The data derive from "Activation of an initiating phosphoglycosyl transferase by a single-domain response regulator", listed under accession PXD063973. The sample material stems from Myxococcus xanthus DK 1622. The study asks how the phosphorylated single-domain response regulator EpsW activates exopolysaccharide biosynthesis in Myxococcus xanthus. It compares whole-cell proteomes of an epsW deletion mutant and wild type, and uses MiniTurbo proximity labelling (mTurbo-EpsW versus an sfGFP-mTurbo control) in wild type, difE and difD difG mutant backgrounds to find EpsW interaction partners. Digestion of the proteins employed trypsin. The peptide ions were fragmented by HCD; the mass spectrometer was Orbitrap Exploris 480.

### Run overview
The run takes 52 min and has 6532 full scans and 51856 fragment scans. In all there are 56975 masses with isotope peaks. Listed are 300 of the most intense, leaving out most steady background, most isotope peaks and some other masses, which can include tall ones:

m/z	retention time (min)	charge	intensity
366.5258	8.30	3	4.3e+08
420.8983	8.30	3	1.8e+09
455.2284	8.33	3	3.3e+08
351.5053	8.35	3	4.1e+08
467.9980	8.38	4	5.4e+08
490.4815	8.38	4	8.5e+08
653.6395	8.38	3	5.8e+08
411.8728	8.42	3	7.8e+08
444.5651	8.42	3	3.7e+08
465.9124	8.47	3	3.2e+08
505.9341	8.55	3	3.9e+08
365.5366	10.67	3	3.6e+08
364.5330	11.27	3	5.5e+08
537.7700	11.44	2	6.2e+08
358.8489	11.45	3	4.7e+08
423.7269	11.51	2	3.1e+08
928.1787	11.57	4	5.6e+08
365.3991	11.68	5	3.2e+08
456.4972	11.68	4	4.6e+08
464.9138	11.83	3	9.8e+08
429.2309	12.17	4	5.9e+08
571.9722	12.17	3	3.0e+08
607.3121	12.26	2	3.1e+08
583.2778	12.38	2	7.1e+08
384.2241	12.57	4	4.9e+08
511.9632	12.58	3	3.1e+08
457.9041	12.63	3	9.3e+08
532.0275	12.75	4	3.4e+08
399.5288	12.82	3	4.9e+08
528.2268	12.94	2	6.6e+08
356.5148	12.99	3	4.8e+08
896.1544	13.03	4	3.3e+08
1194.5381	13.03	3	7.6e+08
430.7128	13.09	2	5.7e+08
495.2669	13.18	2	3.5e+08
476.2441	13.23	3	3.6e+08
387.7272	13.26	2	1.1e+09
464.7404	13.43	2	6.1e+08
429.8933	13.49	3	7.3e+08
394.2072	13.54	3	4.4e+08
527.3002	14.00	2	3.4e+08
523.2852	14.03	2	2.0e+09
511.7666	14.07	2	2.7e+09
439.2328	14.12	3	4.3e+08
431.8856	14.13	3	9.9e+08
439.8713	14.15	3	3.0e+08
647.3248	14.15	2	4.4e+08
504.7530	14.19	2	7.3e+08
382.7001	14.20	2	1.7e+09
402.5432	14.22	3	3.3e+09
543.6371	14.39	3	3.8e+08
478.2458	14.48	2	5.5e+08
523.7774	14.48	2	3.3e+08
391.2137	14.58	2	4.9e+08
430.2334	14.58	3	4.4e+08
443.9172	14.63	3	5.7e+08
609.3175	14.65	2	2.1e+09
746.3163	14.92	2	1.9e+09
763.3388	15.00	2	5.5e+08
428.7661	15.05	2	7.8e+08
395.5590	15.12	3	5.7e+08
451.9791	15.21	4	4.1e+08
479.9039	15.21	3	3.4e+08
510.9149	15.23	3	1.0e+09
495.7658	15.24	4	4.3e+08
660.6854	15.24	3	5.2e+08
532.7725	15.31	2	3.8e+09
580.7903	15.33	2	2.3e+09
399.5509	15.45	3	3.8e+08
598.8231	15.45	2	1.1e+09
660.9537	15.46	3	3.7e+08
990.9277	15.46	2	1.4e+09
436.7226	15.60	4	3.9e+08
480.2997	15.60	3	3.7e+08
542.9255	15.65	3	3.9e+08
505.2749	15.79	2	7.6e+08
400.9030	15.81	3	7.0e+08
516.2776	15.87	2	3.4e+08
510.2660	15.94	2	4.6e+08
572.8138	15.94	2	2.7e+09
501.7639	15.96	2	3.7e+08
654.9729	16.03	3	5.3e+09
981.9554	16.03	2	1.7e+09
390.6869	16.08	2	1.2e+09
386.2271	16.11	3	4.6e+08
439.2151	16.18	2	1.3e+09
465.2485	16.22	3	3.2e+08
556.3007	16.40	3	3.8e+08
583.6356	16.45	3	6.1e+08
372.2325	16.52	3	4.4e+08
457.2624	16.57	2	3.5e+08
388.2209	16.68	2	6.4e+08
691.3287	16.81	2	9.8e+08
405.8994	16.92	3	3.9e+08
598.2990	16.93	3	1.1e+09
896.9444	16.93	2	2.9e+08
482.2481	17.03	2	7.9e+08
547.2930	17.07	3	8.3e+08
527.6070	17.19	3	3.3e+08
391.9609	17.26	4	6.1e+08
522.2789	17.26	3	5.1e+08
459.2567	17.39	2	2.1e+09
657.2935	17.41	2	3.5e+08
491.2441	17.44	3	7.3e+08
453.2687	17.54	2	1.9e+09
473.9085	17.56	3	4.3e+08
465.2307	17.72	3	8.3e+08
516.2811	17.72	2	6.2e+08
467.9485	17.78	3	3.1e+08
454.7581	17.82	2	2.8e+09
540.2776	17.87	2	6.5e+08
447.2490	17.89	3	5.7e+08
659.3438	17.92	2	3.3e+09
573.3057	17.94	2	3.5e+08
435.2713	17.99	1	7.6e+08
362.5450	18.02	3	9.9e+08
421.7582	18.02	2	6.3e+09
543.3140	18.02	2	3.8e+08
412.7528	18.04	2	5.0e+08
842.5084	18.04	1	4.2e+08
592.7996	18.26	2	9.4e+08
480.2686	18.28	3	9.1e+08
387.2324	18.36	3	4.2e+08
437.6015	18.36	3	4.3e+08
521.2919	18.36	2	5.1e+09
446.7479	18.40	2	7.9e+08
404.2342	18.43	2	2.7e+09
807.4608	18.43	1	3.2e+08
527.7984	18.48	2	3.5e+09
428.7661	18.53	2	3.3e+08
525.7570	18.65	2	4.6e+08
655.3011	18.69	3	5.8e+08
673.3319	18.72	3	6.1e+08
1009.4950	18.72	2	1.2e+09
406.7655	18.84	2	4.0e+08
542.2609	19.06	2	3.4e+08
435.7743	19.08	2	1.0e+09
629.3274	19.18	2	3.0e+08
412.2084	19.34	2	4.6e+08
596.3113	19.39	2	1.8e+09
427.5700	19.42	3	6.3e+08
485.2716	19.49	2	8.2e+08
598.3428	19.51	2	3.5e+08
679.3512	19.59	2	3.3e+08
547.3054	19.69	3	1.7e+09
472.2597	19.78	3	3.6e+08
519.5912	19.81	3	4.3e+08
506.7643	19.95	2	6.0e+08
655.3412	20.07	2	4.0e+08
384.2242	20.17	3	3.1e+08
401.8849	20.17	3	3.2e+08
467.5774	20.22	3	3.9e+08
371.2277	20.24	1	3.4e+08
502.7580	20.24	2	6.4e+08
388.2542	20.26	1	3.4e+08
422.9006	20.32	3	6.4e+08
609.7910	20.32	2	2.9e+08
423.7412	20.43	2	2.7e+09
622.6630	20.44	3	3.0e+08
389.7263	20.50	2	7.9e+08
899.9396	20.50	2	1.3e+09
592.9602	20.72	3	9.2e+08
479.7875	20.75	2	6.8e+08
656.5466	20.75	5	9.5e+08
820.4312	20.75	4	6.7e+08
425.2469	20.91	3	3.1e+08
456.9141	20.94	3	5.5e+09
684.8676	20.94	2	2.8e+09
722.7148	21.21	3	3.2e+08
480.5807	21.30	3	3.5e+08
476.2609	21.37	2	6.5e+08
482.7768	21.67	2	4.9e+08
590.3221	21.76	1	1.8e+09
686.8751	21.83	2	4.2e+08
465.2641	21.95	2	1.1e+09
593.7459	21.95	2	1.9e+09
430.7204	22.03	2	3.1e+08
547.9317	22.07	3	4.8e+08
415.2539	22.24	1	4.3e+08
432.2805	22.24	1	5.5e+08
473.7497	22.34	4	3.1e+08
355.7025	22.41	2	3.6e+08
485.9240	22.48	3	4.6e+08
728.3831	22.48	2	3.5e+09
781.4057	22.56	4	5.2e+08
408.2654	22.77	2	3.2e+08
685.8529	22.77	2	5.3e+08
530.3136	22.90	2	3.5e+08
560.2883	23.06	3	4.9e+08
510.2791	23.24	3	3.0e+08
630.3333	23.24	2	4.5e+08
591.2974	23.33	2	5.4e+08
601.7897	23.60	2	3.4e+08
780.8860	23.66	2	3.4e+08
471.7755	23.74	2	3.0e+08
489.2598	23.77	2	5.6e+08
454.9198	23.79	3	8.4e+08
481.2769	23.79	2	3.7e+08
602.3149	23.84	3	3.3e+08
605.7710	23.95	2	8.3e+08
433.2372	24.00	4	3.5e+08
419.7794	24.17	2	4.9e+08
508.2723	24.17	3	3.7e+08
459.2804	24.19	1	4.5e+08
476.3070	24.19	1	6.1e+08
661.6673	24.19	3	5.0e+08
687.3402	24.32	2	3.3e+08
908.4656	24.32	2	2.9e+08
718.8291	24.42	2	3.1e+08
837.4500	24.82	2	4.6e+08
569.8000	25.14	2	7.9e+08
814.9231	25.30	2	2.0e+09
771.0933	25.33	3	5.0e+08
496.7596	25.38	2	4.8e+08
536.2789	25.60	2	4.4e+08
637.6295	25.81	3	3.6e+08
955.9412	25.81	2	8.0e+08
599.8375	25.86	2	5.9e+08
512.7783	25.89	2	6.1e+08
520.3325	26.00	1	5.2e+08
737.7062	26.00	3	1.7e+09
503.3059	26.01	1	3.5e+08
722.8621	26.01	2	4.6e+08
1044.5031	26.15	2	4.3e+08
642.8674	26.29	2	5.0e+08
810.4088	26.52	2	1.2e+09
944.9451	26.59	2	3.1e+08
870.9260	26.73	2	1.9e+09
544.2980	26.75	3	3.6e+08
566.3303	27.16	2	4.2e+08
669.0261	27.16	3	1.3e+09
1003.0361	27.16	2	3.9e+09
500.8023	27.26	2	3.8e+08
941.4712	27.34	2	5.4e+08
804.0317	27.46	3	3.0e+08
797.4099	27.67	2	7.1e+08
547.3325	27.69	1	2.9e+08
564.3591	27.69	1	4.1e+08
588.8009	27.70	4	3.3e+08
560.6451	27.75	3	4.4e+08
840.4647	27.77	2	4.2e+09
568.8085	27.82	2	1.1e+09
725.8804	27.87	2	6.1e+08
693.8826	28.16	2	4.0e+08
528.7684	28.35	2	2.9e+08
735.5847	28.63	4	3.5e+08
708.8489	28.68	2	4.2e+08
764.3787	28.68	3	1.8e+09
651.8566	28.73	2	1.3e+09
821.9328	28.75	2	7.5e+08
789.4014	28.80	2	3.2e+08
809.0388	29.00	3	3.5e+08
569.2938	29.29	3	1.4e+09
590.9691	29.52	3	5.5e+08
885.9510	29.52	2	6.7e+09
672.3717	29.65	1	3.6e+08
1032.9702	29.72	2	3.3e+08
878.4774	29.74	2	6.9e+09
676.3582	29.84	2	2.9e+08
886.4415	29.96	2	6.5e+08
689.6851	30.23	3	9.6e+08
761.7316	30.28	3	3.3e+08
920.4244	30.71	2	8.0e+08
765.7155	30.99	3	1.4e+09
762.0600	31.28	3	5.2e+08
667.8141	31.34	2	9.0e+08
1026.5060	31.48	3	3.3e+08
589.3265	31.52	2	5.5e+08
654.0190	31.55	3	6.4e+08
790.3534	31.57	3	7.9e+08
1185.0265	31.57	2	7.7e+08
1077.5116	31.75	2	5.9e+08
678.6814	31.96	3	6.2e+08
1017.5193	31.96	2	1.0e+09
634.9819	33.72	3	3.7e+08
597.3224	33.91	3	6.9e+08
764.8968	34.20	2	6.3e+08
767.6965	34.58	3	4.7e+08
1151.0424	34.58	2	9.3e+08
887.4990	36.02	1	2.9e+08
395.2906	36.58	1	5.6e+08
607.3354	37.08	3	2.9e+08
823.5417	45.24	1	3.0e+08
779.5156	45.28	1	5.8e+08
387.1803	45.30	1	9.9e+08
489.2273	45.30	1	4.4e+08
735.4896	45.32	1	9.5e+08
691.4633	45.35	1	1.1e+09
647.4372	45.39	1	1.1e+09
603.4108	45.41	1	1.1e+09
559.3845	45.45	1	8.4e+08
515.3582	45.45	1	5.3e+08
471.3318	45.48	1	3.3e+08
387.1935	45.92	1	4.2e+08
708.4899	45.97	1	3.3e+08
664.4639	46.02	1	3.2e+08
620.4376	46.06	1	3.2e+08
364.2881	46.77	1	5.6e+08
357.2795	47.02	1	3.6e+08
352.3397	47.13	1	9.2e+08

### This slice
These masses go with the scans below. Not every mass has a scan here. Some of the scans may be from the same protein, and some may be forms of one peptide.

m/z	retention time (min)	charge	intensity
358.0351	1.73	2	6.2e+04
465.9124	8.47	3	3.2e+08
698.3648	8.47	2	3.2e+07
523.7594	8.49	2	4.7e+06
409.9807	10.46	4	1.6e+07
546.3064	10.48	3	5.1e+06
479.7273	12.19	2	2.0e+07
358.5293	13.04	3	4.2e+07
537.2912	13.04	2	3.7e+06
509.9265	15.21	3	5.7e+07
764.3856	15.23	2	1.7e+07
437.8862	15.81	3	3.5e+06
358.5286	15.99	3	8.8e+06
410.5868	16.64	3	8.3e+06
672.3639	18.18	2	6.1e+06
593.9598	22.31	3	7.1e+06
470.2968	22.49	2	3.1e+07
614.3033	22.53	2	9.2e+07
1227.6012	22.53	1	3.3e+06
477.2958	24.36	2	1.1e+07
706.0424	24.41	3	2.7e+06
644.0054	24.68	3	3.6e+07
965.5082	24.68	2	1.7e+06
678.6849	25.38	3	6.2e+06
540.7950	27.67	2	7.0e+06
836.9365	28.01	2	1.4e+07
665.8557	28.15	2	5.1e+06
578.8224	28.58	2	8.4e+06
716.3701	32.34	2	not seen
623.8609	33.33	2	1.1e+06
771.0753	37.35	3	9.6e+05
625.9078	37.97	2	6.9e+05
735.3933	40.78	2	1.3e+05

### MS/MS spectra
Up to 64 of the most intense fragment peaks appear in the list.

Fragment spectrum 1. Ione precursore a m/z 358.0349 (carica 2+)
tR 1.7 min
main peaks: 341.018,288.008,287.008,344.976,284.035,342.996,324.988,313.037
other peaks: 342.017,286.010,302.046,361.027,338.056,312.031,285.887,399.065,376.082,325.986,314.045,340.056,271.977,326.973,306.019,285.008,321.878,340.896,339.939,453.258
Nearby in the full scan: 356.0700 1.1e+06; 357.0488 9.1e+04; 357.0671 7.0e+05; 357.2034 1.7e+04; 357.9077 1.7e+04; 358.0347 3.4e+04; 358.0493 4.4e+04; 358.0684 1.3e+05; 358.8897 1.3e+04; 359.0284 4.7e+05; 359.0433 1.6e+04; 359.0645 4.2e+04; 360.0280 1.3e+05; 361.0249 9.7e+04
Assignment: unidentified

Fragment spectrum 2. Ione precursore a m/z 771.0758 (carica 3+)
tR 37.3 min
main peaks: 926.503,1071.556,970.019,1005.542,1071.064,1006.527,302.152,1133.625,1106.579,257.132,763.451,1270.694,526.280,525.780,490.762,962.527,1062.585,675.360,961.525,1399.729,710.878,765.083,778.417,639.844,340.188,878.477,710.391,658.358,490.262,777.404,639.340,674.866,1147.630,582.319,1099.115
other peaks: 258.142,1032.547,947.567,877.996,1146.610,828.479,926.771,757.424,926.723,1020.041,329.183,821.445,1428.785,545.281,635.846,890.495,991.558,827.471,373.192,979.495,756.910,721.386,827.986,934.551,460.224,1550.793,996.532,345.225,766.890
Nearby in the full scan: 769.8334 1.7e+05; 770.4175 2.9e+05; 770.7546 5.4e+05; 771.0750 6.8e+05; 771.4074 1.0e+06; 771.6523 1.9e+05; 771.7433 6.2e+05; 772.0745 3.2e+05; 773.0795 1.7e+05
Assignment: VAMASPLEIEHADALGFITGLR
Estimated confidence: firm, 99%
From: General secretory system II protein E, N-terminal domain protein (MXAN_2924, Q1D888)
Assignments: [(302.152, "b3"), (340.188, "internal PLE"), (345.225, "y3"), (373.192, "b4"), (460.224, "b5"), (635.846, "y12++"), (756.910, "y14++"), (763.451, "y7"), (765.083, "prec-H2O+++"), (821.445, "y15++"), (926.503, "y17++"), (947.567, "y9"), (970.019, "y18++"), (996.532, "y19-H2O++"), (1005.542, "y19++"), (1062.585, "y10"), (1071.064, "y20++"), (1071.556, "y20++ 13C"), (1106.579, "y21++"), (1133.625, "y11"), (1270.694, "y12"), (1399.729, "y13")]

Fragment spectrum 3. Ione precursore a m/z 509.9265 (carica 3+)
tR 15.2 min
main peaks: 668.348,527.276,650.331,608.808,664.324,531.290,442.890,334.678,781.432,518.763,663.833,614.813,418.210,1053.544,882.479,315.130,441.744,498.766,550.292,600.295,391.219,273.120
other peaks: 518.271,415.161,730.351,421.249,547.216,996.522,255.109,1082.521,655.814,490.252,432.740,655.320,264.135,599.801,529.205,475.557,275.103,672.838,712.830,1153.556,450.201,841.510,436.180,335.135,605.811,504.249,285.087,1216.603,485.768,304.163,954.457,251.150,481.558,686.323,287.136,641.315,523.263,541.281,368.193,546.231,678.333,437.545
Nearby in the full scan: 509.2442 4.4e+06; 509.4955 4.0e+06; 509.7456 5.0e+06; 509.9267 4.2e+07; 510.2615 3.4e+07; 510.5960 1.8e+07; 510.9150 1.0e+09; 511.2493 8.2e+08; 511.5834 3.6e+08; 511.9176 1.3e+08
Assignment: DLAEEEPREIQAK
Estimated confidence: good, 90%
From: Succinate--CoA ligase [ADP-forming] subunit beta (sucC, Q1D6I9)
Assignments: [(421.249, "y7++"), (485.768, "y8++"), (504.249, "prec-NH3+++"), (541.281, "y9-H2O++"), (550.292, "y9++"), (605.811, "y10-H2O++"), (614.813, "y10++"), (650.331, "y11++"), (655.814, "b11++")]

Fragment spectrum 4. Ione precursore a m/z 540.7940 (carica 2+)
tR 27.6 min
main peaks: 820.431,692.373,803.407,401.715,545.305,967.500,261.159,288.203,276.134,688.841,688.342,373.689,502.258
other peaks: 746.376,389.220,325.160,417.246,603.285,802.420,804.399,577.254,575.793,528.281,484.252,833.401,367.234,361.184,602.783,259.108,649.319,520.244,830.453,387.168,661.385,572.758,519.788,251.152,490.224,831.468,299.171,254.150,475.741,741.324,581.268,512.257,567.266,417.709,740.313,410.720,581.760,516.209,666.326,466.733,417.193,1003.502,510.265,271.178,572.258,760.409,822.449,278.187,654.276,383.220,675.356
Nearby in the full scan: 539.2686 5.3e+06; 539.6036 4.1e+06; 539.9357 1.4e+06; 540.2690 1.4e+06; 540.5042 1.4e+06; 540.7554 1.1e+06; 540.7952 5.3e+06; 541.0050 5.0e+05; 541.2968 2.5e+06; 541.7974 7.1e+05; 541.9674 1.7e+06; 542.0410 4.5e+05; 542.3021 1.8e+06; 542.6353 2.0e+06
Assignment: LFQFQELR
Estimated confidence: firm, 99%
From: General secretory system II protein E, N-terminal domain protein (MXAN_2924, Q1D888)
Assignments: [(261.159, "b2"), (271.178, "y2-NH3"), (276.134, "internal FQ"), (288.203, "y2"), (389.220, "b3"), (401.715, "y6-H2O++"), (410.720, "y6++"), (417.246, "y3"), (475.741, "y7-NH3++"), (484.252, "y7++"), (528.281, "y4-NH3"), (545.305, "y4"), (692.373, "y5"), (802.420, "y6-H2O"), (803.407, "y6-NH3"), (820.431, "y6"), (967.500, "y7")]

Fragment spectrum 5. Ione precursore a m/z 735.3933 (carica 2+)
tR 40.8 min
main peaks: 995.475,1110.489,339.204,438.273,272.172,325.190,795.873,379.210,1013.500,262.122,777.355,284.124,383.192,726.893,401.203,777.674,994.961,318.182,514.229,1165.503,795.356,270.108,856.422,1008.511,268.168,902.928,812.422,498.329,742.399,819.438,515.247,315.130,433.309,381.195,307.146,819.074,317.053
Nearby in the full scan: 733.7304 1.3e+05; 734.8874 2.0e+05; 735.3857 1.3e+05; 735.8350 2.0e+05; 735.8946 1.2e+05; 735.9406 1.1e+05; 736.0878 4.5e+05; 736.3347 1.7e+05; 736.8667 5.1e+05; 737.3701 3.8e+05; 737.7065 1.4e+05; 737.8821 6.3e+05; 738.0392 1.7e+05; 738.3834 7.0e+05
Assignment: no reliable match

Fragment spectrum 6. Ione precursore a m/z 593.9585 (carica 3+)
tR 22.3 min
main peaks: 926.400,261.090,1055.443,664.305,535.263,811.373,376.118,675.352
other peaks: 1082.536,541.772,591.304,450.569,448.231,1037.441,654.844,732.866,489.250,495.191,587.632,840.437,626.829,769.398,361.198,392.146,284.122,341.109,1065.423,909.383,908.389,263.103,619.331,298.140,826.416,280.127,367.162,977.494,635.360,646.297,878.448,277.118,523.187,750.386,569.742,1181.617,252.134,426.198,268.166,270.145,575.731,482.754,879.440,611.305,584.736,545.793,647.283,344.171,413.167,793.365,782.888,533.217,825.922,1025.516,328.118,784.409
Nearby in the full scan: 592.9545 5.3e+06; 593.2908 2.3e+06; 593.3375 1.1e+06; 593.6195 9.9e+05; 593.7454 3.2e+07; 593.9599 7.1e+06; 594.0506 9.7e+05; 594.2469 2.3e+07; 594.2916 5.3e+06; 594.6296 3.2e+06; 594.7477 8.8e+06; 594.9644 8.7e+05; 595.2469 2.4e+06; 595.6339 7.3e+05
Assignment: ESVDPAVGFQDFQGRK
Estimated confidence: good, 90%
From: Succinate--CoA ligase [ADP-forming] subunit beta (sucC, Q1D6I9)
Assignments: [(298.140, "b3-H2O"), (413.167, "b4-H2O"), (541.772, "y9++"), (591.304, "y10++"), (626.829, "y11++"), (635.360, "y5"), (675.352, "y12++"), (732.866, "y13++"), (750.386, "y6"), (825.922, "y15++"), (878.448, "y7"), (1025.516, "y8"), (1082.536, "y9"), (1181.617, "y10")]
Probably mixed in: MEDFESSWR [z=2] - b2 261.090, y2 361.198, b3 376.118, y3 448.231, b4 523.187, y4 535.263, y5 664.305, y6 811.373, y7 926.400, y8 1055.443

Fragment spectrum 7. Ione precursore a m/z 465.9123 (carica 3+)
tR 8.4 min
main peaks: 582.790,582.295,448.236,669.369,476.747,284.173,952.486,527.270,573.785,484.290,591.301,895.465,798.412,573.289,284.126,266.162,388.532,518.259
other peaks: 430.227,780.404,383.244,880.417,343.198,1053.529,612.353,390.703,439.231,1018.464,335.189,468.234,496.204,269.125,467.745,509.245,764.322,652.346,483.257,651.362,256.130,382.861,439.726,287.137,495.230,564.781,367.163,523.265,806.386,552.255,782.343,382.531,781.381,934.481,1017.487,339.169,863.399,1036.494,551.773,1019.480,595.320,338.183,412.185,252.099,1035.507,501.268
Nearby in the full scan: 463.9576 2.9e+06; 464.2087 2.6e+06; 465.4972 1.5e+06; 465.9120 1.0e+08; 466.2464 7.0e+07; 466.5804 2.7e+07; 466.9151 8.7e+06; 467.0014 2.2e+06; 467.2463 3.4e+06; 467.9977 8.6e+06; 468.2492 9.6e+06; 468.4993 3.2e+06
Assignment: TIQTGPEGQTVHK
Estimated confidence: firm, 99%
From: Succinate--CoA ligase [ADP-forming] subunit beta (sucC, Q1D6I9)
Assignments: [(256.130, "internal TGP"), (266.162, "y2-H2O"), (269.125, "internal QTG-H2O"), (284.126, "internal GPE"), (284.173, "y2"), (287.137, "internal QTG"), (335.189, "y6++"), (338.183, "internal TVH"), (343.198, "b3"), (383.244, "y3"), (390.703, "y7-H2O++"), (412.185, "internal PEGQ"), (439.231, "y8-H2O++"), (439.726, "y8-NH3++"), (448.236, "y8++"), (467.745, "y9-H2O++"), (468.234, "y9-NH3++"), (476.747, "y9++"), (483.257, "b5-H2O"), (484.290, "y4"), (501.268, "b5"), (527.270, "y10++"), (582.295, "y11-H2O++"), (582.790, "y11-NH3++"), (591.301, "y11++"), (595.320, "y5-NH3"), (612.353, "y5"), (651.362, "y6-H2O"), (652.346, "y6-NH3"), (669.369, "y6"), (780.404, "y7-H2O"), (781.381, "y7-NH3"), (798.412, "y7"), (895.465, "y8"), (934.481, "y9-H2O"), (952.486, "y9"), (1053.529, "y10")]

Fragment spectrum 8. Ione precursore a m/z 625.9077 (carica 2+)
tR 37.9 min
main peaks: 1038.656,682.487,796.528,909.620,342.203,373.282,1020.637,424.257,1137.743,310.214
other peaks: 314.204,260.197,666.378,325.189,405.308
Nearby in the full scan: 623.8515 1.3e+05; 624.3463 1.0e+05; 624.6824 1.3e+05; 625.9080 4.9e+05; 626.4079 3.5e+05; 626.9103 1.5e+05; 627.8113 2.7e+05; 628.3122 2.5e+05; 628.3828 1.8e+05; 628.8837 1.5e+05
Assignment: LVEINPLVILK
Estimated confidence: firm, 99%
From: Succinate--CoA ligase [ADP-forming] subunit beta (sucC, Q1D6I9)
Assignments: [(260.197, "y2"), (310.214, "internal PLV"), (314.204, "a3"), (325.189, "internal INP"), (342.203, "b3"), (373.282, "y3"), (424.257, "internal NPLV"), (666.378, "b6"), (682.487, "y6"), (796.528, "y7"), (909.620, "y8"), (1020.637, "y9-H2O"), (1038.656, "y9")]

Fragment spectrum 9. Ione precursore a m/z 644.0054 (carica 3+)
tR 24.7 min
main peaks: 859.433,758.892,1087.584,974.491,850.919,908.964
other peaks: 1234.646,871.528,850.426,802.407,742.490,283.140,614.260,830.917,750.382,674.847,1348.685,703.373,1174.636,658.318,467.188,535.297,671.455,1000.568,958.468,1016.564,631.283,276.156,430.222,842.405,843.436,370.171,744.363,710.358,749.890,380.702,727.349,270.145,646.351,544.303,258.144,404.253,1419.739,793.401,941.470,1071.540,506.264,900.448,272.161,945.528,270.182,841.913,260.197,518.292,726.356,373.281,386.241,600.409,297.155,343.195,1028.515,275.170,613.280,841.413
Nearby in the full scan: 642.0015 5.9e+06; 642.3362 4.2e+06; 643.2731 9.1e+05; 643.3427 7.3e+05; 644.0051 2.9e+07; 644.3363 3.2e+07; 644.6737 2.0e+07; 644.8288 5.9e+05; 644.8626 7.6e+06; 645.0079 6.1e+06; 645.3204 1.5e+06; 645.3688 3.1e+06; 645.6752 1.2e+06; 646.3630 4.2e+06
Assignment: LVGGSPANFLDVGGGANKEK
Estimated confidence: firm, 99%
From: Succinate--CoA ligase [ADP-forming] subunit beta (sucC, Q1D6I9)
Assignments: [(258.144, "y2-H2O"), (270.182, "b3"), (276.156, "y2"), (283.140, "internal PAN"), (370.171, "internal SPAN"), (380.702, "y8++"), (386.241, "y3-H2O"), (404.253, "y3"), (518.292, "y4"), (646.351, "y6"), (658.318, "internal PANFLD"), (674.847, "y13++"), (703.373, "y7"), (710.358, "y14++"), (749.890, "y15-H2O++"), (750.382, "y15-NH3++"), (758.892, "y15++"), (793.401, "y16-H2O++"), (802.407, "y16++"), (830.917, "y17++"), (843.436, "b9"), (850.426, "y18-H2O++"), (850.919, "y18-NH3++"), (859.433, "y18++"), (900.448, "y19-NH3++"), (908.964, "y19++"), (974.491, "y10"), (1071.540, "b11"), (1087.584, "y11"), (1234.646, "y12"), (1348.685, "y13"), (1419.739, "y14")]

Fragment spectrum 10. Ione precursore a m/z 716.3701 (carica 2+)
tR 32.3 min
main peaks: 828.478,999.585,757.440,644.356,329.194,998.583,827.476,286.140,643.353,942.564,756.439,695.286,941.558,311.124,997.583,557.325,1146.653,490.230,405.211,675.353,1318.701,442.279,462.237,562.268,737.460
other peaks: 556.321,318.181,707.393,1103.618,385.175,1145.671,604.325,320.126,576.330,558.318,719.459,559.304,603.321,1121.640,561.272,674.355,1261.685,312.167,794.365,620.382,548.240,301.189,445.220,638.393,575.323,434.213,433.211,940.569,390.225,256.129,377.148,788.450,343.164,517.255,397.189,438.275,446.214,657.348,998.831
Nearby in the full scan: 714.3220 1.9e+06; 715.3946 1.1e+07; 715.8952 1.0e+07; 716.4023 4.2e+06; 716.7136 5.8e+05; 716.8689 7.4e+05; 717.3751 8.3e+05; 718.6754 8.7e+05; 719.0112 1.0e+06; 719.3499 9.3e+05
Assignment: GLGPITVVPASEYE
Estimated confidence: good, 90%
From: Peptidase, M16 (Pitrilysin) family (MXAN_3713, Q1D624)
Assignments: [(311.124, "y2"), (438.275, "b5"), (620.382, "b7-H2O"), (638.393, "b7"), (695.286, "y6"), (719.459, "b8-H2O"), (737.460, "b8"), (794.365, "y7"), (1103.618, "b12-H2O"), (1121.640, "b12")]
Probably mixed in: LGDFGLALSNLPGR [z=2] - b3 286.140, y3 329.194, b4 433.211, y4 442.279, y5 556.321, b6 603.321, y6 643.353, b7 674.355, y7 756.439, y8 827.476, y9 940.569, y10 997.583

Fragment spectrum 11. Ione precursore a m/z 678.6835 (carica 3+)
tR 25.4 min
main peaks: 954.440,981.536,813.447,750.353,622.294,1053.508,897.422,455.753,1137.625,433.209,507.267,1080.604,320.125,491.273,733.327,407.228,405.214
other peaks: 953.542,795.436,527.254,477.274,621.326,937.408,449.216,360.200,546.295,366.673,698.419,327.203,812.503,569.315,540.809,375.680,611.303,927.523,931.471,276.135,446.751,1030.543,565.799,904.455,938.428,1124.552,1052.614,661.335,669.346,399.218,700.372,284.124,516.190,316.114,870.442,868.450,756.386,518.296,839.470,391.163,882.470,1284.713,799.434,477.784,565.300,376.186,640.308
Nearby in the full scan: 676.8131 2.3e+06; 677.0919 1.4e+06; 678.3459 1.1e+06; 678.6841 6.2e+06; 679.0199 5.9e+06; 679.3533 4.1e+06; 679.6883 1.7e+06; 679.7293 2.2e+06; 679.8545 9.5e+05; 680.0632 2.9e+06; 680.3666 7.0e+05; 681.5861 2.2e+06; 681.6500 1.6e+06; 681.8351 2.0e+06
Assignment: ILRESVDPAVGFQDFQGR
Estimated confidence: firm, 99%
From: Succinate--CoA ligase [ADP-forming] subunit beta (sucC, Q1D6I9)
Assignments: [(276.135, "internal FQ"), (284.124, "internal DPA"), (360.200, "y3"), (366.673, "y6-H2O++"), (375.680, "y6++"), (391.163, "internal FQD"), (407.228, "b7++"), (446.751, "b8-H2O++"), (449.216, "y7++"), (455.753, "b8++"), (491.273, "b9++"), (507.267, "y4"), (527.254, "y9++"), (540.809, "b10++"), (569.315, "b11++"), (611.303, "y11++"), (622.294, "y5"), (698.419, "b6"), (733.327, "y6-NH3"), (750.353, "y6"), (795.436, "b7-H2O"), (813.447, "b7"), (897.422, "y7"), (937.408, "y8-NH3"), (953.542, "a9"), (954.440, "y8"), (981.536, "b9"), (1052.614, "a10"), (1053.508, "y9"), (1080.604, "b10"), (1124.552, "y10"), (1137.625, "b11")]

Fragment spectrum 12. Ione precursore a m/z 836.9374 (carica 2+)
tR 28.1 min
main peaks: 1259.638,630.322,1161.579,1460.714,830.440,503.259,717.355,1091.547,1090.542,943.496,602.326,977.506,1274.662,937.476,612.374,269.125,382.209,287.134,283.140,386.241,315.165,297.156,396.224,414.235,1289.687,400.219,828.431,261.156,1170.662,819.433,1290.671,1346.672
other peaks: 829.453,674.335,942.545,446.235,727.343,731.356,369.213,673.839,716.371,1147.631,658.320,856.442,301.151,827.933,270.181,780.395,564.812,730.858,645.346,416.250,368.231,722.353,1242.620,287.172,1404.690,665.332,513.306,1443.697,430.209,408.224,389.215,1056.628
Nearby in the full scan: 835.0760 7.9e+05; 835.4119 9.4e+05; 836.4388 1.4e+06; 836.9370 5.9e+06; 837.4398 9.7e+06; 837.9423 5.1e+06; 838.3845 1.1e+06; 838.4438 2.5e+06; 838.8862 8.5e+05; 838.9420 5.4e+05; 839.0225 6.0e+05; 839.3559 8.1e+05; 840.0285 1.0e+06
Compared with scan 9, this peptide measures about 257.13 Da lighter. The peaks in common include that scan's b3. Moved by the same mass: that scan's y4 to 261.156 (y2 here), y6 to 389.215 (y4 here), y7 to 446.235 (y5 here), y10 to 717.355 (y8 here), y11 to 830.440 (y9 here).
Assignment: LVGGSPANFLDVGGGANK
Estimated confidence: firm, 99%
From: Succinate--CoA ligase [ADP-forming] subunit beta (sucC, Q1D6I9)
Assignments: [(261.156, "y2"), (270.181, "b3"), (283.140, "internal PAN"), (301.151, "internal VGGS"), (315.165, "y3-NH3"), (386.241, "a5"), (389.215, "y4"), (396.224, "b5-H2O"), (414.235, "b5"), (430.209, "internal PANF"), (446.235, "y5"), (503.259, "y6"), (602.326, "y7"), (630.322, "y13++"), (658.320, "internal PANFLD"), (665.332, "y14-NH3++"), (673.839, "y14++"), (674.335, "y14++ 13C"), (717.355, "y8"), (722.353, "y16-NH3++"), (730.858, "y16++"), (731.356, "y16++ 13C"), (780.395, "y17++"), (827.933, "prec-H2O++"), (828.431, "prec-NH3++"), (830.440, "y9"), (977.506, "y10"), (1091.547, "y11"), (1242.620, "y13-NH3"), (1259.638, "y13"), (1346.672, "y14"), (1443.697, "y16-NH3"), (1460.714, "y16")]

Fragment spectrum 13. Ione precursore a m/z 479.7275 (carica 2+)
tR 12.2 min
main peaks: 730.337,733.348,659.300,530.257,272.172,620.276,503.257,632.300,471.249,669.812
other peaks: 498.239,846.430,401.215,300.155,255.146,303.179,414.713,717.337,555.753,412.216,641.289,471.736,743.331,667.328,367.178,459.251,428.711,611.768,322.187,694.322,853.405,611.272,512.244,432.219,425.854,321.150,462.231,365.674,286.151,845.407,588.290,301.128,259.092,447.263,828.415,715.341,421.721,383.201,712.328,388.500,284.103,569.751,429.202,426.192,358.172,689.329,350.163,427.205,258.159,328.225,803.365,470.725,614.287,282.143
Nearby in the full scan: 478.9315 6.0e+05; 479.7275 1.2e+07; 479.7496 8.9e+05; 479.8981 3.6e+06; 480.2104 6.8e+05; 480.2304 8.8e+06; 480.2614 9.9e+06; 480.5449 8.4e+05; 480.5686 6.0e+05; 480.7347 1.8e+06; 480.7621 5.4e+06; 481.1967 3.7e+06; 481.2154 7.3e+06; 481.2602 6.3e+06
Assignment: DLAEEEPR
Estimated confidence: firm, 99%
From: Succinate--CoA ligase [ADP-forming] subunit beta (sucC, Q1D6I9)
Assignments: [(255.146, "y2-NH3"), (259.092, "internal EE"), (272.172, "y2"), (282.143, "b3-H2O"), (300.155, "b3"), (321.150, "y5-H2O++"), (365.674, "y6++"), (383.201, "y3-H2O"), (401.215, "y3"), (429.202, "b4"), (470.725, "prec-H2O++"), (512.244, "y4-H2O"), (530.257, "y4"), (641.289, "y5-H2O"), (659.300, "y5"), (712.328, "y6-H2O"), (730.337, "y6")]

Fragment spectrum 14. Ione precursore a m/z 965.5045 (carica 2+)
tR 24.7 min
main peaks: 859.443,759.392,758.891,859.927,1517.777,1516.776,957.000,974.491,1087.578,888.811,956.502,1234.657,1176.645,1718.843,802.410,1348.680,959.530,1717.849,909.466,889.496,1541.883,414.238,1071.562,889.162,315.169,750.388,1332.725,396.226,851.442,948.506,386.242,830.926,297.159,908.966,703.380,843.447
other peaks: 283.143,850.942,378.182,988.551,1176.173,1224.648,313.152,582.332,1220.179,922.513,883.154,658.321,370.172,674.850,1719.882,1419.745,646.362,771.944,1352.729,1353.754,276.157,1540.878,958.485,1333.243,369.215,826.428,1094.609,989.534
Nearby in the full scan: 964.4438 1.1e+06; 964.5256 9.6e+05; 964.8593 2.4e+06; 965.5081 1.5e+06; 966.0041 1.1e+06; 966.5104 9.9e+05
Same neutral mass as scan 9, at another charge and at about the same time. Shared peaks include scan 9's y13, y13++, y14, y15++, y16++, y17++, y18++ and y19++.
Assignment: LVGGSPANFLDVGGGANKEK
Estimated confidence: firm, 99%
From: Succinate--CoA ligase [ADP-forming] subunit beta (sucC, Q1D6I9)
Assignments: [(276.157, "y2"), (283.143, "internal PAN"), (313.152, "internal GSPA"), (370.172, "internal SPAN"), (386.242, "y3-H2O"), (396.226, "b5-H2O"), (414.238, "b5"), (582.332, "b7"), (646.362, "y6"), (658.321, "internal PANFLD"), (674.850, "y13++"), (703.380, "y7"), (750.388, "y15-NH3++"), (758.891, "y15++"), (759.392, "y15++ 13C"), (802.410, "y16++"), (826.428, "b9-NH3"), (830.926, "y17++"), (843.447, "b9"), (859.443, "y18++"), (908.966, "y19++"), (909.466, "y19++ 13C"), (956.502, "b10"), (957.000, "prec-NH3++"), (974.491, "y10"), (1071.562, "b11"), (1087.578, "y11"), (1234.657, "y12"), (1348.680, "y13"), (1419.745, "y14"), (1516.776, "y15"), (1517.777, "y15 13C"), (1717.849, "y18"), (1718.843, "y18 13C")]

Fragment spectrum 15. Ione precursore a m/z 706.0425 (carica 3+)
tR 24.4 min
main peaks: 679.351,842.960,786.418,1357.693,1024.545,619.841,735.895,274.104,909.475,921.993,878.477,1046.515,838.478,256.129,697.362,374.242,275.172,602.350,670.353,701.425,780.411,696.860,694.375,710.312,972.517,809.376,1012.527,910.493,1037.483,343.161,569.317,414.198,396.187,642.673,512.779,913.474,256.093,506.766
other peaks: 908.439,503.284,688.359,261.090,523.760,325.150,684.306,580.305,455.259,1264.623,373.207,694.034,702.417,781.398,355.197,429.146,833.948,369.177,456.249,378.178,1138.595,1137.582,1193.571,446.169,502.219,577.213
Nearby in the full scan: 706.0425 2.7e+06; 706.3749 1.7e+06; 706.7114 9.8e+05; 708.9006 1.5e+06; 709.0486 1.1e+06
Assignment: ATTSALTLPTLHESTTSSGLK
Estimated confidence: firm, 99%
From: Peptidase, M16 (Pitrilysin) family (MXAN_3713, Q1D624)
Assignments: [(256.129, "b3-H2O"), (343.161, "b4-H2O"), (373.207, "internal TSAL"), (414.198, "b5-H2O"), (523.760, "y10++"), (580.305, "y11++"), (670.353, "y13-H2O++"), (679.351, "y13++"), (735.895, "y14++"), (780.411, "y8"), (786.418, "y15++"), (833.948, "y16-H2O++"), (842.960, "y16++"), (878.477, "y17++"), (913.474, "y18-NH3++"), (921.993, "y18++"), (972.517, "y19++"), (1046.515, "y10"), (1357.693, "y13")]

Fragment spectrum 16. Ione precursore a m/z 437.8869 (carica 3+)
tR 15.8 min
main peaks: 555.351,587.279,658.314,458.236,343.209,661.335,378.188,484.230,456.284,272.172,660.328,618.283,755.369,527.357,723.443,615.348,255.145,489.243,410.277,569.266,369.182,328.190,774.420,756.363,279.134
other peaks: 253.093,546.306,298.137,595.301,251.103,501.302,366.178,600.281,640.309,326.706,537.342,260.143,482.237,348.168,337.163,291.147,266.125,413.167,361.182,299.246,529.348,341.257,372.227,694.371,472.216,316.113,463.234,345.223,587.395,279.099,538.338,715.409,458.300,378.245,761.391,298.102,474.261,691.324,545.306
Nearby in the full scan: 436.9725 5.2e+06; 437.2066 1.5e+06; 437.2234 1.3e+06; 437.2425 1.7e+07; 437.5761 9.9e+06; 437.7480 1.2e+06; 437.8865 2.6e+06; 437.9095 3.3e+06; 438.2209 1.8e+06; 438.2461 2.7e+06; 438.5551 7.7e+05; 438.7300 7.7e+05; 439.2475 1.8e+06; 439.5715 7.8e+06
Assignment: HQAFPLEQEGR
Estimated confidence: good, 90%
From: General secretory system II protein E, N-terminal domain protein (MXAN_2924, Q1D888)
Assignments: [(266.125, "b2"), (291.147, "b5++"), (337.163, "b3"), (361.182, "y3"), (472.216, "y4-NH3"), (484.230, "b4"), (489.243, "y4"), (569.266, "b10++"), (600.281, "y5-H2O"), (618.283, "y5"), (694.371, "b6")]
Probably mixed in: KVLDVPAEDAPR [z=3] - y2 272.172, b3 341.257, y3 343.209, b4 456.284, y4 458.236, b5 555.351, y5 587.279, y6 658.314, b7 723.443, y7 755.369

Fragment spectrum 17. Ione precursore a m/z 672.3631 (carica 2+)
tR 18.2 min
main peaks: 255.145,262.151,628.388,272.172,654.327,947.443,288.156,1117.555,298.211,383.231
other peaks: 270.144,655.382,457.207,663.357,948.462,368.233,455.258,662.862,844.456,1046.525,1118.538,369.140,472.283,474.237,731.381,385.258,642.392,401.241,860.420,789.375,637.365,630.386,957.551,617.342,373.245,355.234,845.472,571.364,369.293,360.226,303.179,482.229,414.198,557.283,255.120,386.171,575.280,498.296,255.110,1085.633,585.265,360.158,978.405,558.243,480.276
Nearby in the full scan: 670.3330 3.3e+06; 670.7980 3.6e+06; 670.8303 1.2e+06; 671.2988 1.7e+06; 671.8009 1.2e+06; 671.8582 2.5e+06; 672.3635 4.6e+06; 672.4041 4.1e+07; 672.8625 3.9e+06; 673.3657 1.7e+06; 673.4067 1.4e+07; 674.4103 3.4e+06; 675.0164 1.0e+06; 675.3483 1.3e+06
Assignment: ILAVSANDAEAAAK
Estimated confidence: good, 90%
From: Succinate--CoA ligase [ADP-forming] subunit beta (sucC, Q1D6I9)
Assignments: [(298.211, "b3"), (360.226, "y4"), (663.357, "prec-H2O++"), (789.375, "y8"), (860.420, "y9"), (947.443, "y10"), (1046.525, "y11"), (1117.555, "y12")]

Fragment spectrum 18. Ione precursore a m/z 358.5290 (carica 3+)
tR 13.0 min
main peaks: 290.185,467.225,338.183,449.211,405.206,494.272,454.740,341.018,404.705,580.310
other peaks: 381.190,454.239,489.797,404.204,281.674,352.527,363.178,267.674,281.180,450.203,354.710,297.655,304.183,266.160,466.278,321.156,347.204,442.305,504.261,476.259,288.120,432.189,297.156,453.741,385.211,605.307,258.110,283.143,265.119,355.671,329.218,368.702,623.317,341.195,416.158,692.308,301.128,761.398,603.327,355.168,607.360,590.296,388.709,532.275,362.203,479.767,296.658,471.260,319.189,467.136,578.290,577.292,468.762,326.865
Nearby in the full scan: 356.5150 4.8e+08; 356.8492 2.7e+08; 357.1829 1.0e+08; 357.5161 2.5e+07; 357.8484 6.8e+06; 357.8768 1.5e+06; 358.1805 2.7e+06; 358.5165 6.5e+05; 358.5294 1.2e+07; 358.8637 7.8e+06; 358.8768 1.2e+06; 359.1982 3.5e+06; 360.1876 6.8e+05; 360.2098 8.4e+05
Assignment: HKDLLEYR
Estimated confidence: firm, 99%
From: Succinate--CoA ligase [ADP-forming] subunit beta (sucC, Q1D6I9)
Assignments: [(266.160, "b2"), (304.183, "b5++"), (321.156, "y2-NH3"), (338.183, "y2"), (347.204, "y5++"), (352.527, "prec-H2O+++"), (363.178, "b3-H2O"), (368.702, "b6++"), (381.190, "b3"), (449.211, "y3-H2O"), (450.203, "y3-NH3"), (466.278, "a4"), (467.225, "y3"), (468.762, "y7++"), (476.259, "b4-H2O"), (494.272, "b4"), (580.310, "y4"), (607.360, "b5")]

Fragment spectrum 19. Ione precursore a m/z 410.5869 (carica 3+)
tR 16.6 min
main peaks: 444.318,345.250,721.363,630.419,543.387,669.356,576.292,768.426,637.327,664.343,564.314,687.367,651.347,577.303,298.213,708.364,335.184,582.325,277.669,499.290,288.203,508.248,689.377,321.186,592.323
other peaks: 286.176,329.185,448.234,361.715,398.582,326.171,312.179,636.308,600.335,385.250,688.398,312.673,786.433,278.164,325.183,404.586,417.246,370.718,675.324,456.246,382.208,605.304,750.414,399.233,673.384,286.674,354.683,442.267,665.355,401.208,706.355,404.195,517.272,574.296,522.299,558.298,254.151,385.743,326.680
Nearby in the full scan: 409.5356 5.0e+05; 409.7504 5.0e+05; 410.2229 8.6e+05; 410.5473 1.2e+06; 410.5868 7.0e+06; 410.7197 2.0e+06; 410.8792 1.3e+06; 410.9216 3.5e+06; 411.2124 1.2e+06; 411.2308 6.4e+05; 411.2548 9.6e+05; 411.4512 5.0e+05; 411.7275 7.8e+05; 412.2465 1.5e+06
Assignment: AKELGTSVVVVK
Estimated confidence: firm, 99%
From: Succinate--CoA ligase [ADP-forming] subunit beta (sucC, Q1D6I9)
Assignments: [(286.176, "internal SVV"), (298.213, "internal VVV"), (329.185, "b3"), (335.184, "b7-H2O++"), (345.250, "y3"), (385.743, "y8-H2O++"), (404.586, "prec-H2O+++"), (442.267, "b4"), (444.318, "y4"), (499.290, "b5"), (543.387, "y5"), (582.325, "b6-H2O"), (600.335, "b6"), (630.419, "y6"), (669.356, "b7-H2O"), (687.367, "b7"), (768.426, "b8-H2O"), (786.433, "b8")]

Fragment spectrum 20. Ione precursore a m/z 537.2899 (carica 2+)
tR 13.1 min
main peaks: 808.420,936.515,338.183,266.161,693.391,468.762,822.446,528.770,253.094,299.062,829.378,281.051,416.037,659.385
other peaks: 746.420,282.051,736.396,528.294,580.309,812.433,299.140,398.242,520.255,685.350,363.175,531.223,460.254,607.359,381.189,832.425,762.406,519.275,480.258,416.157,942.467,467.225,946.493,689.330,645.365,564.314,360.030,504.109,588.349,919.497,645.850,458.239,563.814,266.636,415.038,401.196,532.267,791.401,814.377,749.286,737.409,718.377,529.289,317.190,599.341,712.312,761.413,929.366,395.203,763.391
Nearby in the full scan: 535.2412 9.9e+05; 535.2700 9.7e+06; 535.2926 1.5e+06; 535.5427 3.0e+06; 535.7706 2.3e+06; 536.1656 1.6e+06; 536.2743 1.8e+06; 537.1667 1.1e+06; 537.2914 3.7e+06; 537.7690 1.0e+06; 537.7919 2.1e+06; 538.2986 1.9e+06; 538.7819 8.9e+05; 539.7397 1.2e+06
The same neutral mass as scan 18, in a different charge state and at about the same time. Shared peaks include scan 18's b2, b3, b5, y2, y3, y4 and y7++.
Assignment: HKDLLEYR
Estimated confidence: firm, 99%
From: Succinate--CoA ligase [ADP-forming] subunit beta (sucC, Q1D6I9)
Assignments: [(266.161, "b2"), (338.183, "y2"), (363.175, "b3-H2O"), (381.189, "b3"), (467.225, "y3"), (468.762, "y7++"), (580.309, "y4"), (607.359, "b5"), (693.391, "y5"), (736.396, "b6"), (791.401, "y6-NH3"), (808.420, "y6"), (919.497, "y7-NH3"), (936.515, "y7")]

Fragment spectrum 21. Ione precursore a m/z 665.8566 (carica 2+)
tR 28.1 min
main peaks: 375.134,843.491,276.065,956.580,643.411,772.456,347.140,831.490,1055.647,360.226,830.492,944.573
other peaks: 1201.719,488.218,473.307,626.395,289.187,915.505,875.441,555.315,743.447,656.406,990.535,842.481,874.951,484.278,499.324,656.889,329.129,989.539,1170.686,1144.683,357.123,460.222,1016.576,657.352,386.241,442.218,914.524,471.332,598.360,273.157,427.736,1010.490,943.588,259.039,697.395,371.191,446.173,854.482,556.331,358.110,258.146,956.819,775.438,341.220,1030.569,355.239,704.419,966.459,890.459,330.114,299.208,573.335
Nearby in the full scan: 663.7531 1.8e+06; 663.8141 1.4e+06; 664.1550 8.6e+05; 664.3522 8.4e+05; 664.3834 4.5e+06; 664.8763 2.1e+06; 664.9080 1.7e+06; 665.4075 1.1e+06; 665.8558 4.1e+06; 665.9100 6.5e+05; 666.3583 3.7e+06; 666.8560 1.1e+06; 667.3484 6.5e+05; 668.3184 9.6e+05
Assignment: C[+57.0215]DVIAEGIIAAAK
Estimated confidence: firm, 99%
From: Succinate--CoA ligase [ADP-forming] subunit beta (sucC, Q1D6I9)
Assignments: [(276.065, "b2"), (289.187, "y3"), (347.140, "a3"), (357.123, "b3-H2O"), (360.226, "y4"), (371.191, "internal IAEG"), (375.134, "b3"), (460.222, "a4"), (473.307, "y5"), (488.218, "b4"), (643.411, "y7"), (772.456, "y8"), (843.491, "y9"), (956.580, "y10"), (1055.647, "y11")]

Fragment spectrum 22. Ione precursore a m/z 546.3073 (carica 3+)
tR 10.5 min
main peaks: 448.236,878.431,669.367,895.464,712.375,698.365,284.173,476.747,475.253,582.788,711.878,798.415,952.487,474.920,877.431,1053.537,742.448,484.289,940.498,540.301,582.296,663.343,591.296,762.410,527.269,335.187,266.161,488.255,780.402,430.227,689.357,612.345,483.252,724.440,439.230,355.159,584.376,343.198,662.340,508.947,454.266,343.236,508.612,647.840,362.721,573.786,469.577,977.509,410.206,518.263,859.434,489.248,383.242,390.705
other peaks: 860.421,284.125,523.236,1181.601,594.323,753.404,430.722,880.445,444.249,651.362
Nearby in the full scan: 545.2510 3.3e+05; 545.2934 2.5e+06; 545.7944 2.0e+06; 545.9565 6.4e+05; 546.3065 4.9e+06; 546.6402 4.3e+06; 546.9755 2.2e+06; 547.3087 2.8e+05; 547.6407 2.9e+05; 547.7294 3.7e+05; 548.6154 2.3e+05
Against scan 7, this peptide measures about 241.19 Da heavier. The peaks in common include that scan's y7, y8, y8++, y9, y9++, y10, y10++ and y11++. Shifted by that mass: scan 7's b3 to 584.376 (b5 here), b5 to 742.448 (b7 here).
Assignment: LKTIQTGPEGQTVHK
Estimated confidence: firm, 99%
From: Succinate--CoA ligase [ADP-forming] subunit beta (sucC, Q1D6I9)
Assignments: [(266.161, "y2-H2O"), (284.125, "internal GPE"), (284.173, "y2"), (335.187, "y6++"), (343.198, "internal TIQ"), (343.236, "b3"), (362.721, "b7-H2O++"), (383.242, "y3"), (390.705, "y7-H2O++"), (439.230, "y8-H2O++"), (444.249, "internal TIQT"), (448.236, "y8++"), (476.747, "y9++"), (484.289, "y4"), (508.612, "y14+++"), (508.947, "y14+++ 13C"), (518.263, "y10-H2O++"), (527.269, "y10++"), (540.301, "prec-H2O+++"), (582.296, "y11-H2O++"), (582.788, "y11-NH3++"), (584.376, "b5"), (591.296, "y11++"), (612.345, "y5"), (647.840, "y12++"), (651.362, "y6-H2O"), (669.367, "y6"), (689.357, "y13-H2O++"), (698.365, "y13++"), (724.440, "b7-H2O"), (742.448, "b7"), (753.404, "y14-H2O++"), (762.410, "y14++"), (780.402, "y7-H2O"), (798.415, "y7"), (878.431, "y8-NH3"), (895.464, "y8"), (952.487, "y9"), (1053.537, "y10"), (1181.601, "y11")]

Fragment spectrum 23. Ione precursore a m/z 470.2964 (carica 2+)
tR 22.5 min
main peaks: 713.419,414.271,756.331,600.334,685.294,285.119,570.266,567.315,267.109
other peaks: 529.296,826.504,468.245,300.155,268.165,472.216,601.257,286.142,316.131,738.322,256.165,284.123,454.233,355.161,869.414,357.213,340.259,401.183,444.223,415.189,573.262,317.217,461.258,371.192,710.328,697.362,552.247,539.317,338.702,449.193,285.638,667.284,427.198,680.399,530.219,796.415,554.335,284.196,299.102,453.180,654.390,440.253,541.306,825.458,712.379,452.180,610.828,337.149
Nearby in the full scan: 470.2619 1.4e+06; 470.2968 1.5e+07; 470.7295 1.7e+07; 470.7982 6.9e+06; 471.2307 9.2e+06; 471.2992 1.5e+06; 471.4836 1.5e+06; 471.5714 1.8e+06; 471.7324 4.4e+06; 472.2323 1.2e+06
Assignment: LILADPAVK
Estimated confidence: firm, 99%
From: Succinate--CoA ligase [ADP-forming] subunit beta (sucC, Q1D6I9)
Assignments: [(268.165, "internal PAV"), (284.123, "internal ADP"), (300.155, "internal LAD"), (317.217, "y3"), (340.259, "b3"), (355.161, "internal ADPA"), (357.213, "y7++"), (414.271, "y4"), (529.296, "y5"), (600.334, "y6"), (713.419, "y7"), (826.504, "y8")]

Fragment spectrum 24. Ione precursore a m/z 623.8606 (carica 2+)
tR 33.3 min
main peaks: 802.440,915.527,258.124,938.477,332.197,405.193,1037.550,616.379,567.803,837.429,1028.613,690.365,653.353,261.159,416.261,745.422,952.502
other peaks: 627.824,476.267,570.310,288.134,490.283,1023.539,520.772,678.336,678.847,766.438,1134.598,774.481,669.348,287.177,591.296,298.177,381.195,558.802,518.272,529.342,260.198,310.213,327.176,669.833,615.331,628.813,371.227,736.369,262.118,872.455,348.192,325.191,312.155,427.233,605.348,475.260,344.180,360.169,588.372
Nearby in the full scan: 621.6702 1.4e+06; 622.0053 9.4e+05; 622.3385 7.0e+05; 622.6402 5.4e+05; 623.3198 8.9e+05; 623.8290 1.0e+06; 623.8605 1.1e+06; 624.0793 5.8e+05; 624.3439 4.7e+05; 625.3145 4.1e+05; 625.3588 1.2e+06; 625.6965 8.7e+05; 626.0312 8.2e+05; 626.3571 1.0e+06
Assignment: AFLLGESLGLAR
Estimated confidence: firm, 99%
From: General secretory system II protein E, N-terminal domain protein (MXAN_2924, Q1D888)
Assignments: [(332.197, "b3"), (371.227, "internal SLGL"), (416.261, "y4"), (529.342, "y5"), (616.379, "y6"), (745.422, "y7"), (802.440, "y8"), (915.527, "y9"), (1028.613, "y10")]

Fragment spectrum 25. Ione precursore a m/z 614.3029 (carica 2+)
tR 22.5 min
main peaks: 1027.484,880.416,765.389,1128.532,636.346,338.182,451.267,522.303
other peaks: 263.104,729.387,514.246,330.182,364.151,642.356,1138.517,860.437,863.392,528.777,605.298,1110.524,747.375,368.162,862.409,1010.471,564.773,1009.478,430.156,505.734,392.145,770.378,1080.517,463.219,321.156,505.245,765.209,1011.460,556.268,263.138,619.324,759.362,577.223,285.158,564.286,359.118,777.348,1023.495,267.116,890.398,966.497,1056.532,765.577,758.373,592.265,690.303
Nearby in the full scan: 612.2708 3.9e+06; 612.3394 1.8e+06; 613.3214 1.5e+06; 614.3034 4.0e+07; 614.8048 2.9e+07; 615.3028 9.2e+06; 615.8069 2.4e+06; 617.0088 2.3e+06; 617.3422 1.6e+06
Assignment: VTFDENALYR
Estimated confidence: firm, 99%
From: Succinate--CoA ligase [ADP-forming] subunit beta (sucC, Q1D6I9)
Assignments: [(263.104, "internal FD"), (321.156, "y2-NH3"), (330.182, "b3-H2O"), (338.182, "y2"), (359.118, "internal DEN"), (364.151, "internal TFD"), (392.145, "internal FDE"), (430.156, "internal DENA"), (451.267, "y3"), (463.219, "b4"), (505.245, "y8-H2O++"), (505.734, "y8-NH3++"), (514.246, "y8++"), (522.303, "y4"), (564.773, "y9++"), (592.265, "b5"), (605.298, "prec-H2O++"), (619.324, "y5-NH3"), (636.346, "y5"), (747.375, "y6-H2O"), (765.389, "y6"), (777.348, "b7"), (862.409, "y7-H2O"), (863.392, "y7-NH3"), (880.416, "y7"), (1009.478, "y8-H2O"), (1027.484, "y8"), (1110.524, "y9-H2O"), (1128.532, "y9")]
Probably mixed in: FGYMSPEQIR [z=2] - b3 368.162, y5 642.356, y6 729.387, y8 1023.495, y9 1080.517

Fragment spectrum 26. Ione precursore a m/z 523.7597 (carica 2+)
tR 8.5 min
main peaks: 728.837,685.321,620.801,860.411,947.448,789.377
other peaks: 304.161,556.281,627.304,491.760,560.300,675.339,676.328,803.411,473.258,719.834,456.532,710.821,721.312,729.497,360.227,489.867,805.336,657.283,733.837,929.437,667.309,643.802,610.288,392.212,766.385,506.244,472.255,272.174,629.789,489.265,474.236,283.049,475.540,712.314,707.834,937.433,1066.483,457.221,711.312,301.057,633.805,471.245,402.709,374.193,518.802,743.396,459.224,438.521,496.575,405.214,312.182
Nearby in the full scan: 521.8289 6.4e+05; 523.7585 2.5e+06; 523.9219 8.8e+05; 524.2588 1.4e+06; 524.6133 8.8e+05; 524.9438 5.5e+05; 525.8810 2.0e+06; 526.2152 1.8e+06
Relative to scan 17, this peptide measures about 297.21 Da lighter. Shared peaks include that scan's y4, y8, y9 and y10.
Assignment: VSANDAEAAAK
Estimated confidence: firm, 99%
From: Succinate--CoA ligase [ADP-forming] subunit beta (sucC, Q1D6I9)
Assignments: [(360.227, "y4"), (489.265, "y5"), (560.300, "y6"), (675.339, "y7"), (789.377, "y8"), (860.411, "y9"), (929.437, "y10-H2O"), (947.448, "y10")]

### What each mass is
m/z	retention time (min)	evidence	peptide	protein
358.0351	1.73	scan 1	unlabelled	-
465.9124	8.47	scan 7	TIQTGPEGQTVHK	sucC
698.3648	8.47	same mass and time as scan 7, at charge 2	TIQTGPEGQTVHK	sucC
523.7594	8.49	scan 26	VSANDAEAAAK	sucC
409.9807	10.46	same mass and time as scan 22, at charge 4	LKTIQTGPEGQTVHK	sucC
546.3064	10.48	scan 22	LKTIQTGPEGQTVHK	sucC
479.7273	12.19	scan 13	DLAEEEPR	sucC
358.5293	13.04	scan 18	HKDLLEYR	sucC
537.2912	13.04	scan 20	HKDLLEYR	sucC
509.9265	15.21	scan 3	DLAEEEPREIQAK	sucC
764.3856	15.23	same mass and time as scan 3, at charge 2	DLAEEEPREIQAK	sucC
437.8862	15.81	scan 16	HQAFPLEQEGR	General secretory system II protein E, N-terminal domain protein (Q1D888)
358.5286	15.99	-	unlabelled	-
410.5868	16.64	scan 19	AKELGTSVVVVK	sucC
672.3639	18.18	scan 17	ILAVSANDAEAAAK	sucC
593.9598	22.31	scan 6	ESVDPAVGFQDFQGRK	sucC
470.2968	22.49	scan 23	LILADPAVK	sucC
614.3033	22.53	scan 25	VTFDENALYR	sucC
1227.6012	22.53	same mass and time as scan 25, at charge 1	VTFDENALYR	sucC
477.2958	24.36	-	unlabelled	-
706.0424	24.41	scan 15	ATTSALTLPTLHESTTSSGLK	Peptidase, M16 (Pitrilysin) family (Q1D624)
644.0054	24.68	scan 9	LVGGSPANFLDVGGGANKEK	sucC
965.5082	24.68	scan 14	LVGGSPANFLDVGGGANKEK	sucC
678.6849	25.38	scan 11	ILRESVDPAVGFQDFQGR	sucC
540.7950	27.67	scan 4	LFQFQELR	General secretory system II protein E, N-terminal domain protein (Q1D888)
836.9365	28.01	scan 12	LVGGSPANFLDVGGGANK	sucC
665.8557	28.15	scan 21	C[+57.0215]DVIAEGIIAAAK	sucC
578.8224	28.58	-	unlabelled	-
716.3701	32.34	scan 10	GLGPITVVPASEYE	Peptidase, M16 (Pitrilysin) family (Q1D624)
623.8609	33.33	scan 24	AFLLGESLGLAR	General secretory system II protein E, N-terminal domain protein (Q1D888)
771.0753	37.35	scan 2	VAMASPLEIEHADALGFITGLR	General secretory system II protein E, N-terminal domain protein (Q1D888)
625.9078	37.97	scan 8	LVEINPLVILK	sucC
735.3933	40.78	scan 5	unlabelled	-

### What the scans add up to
- Scans 2, 4, 16 and 24: 4 peptides of General secretory system II protein E, N-terminal domain protein (MXAN_2924, Q1D888). These scans cover residues 86-96, 100-121, 132-139 and 2012-2023 of its 2136 residues.
- Scans 3, 6, 7, 8, 9, 11, 12, 13, 14, 17, 18, 19, 20, 21, 22, 23, 25 and 26: 16 peptides of Succinate--CoA ligase [ADP-forming] subunit beta (sucC, Q1D6I9). These scans cover residues 23-46, 81-95, 144-162, 195-205, 216-246, 278-297, 304-312 and 325-337 of its 386 residues.
- Scans 10 and 15: 2 peptides of Peptidase, M16 (Pitrilysin) family (MXAN_3713, Q1D624). These scans cover residues 38-58 and 466-479 of its 479 residues.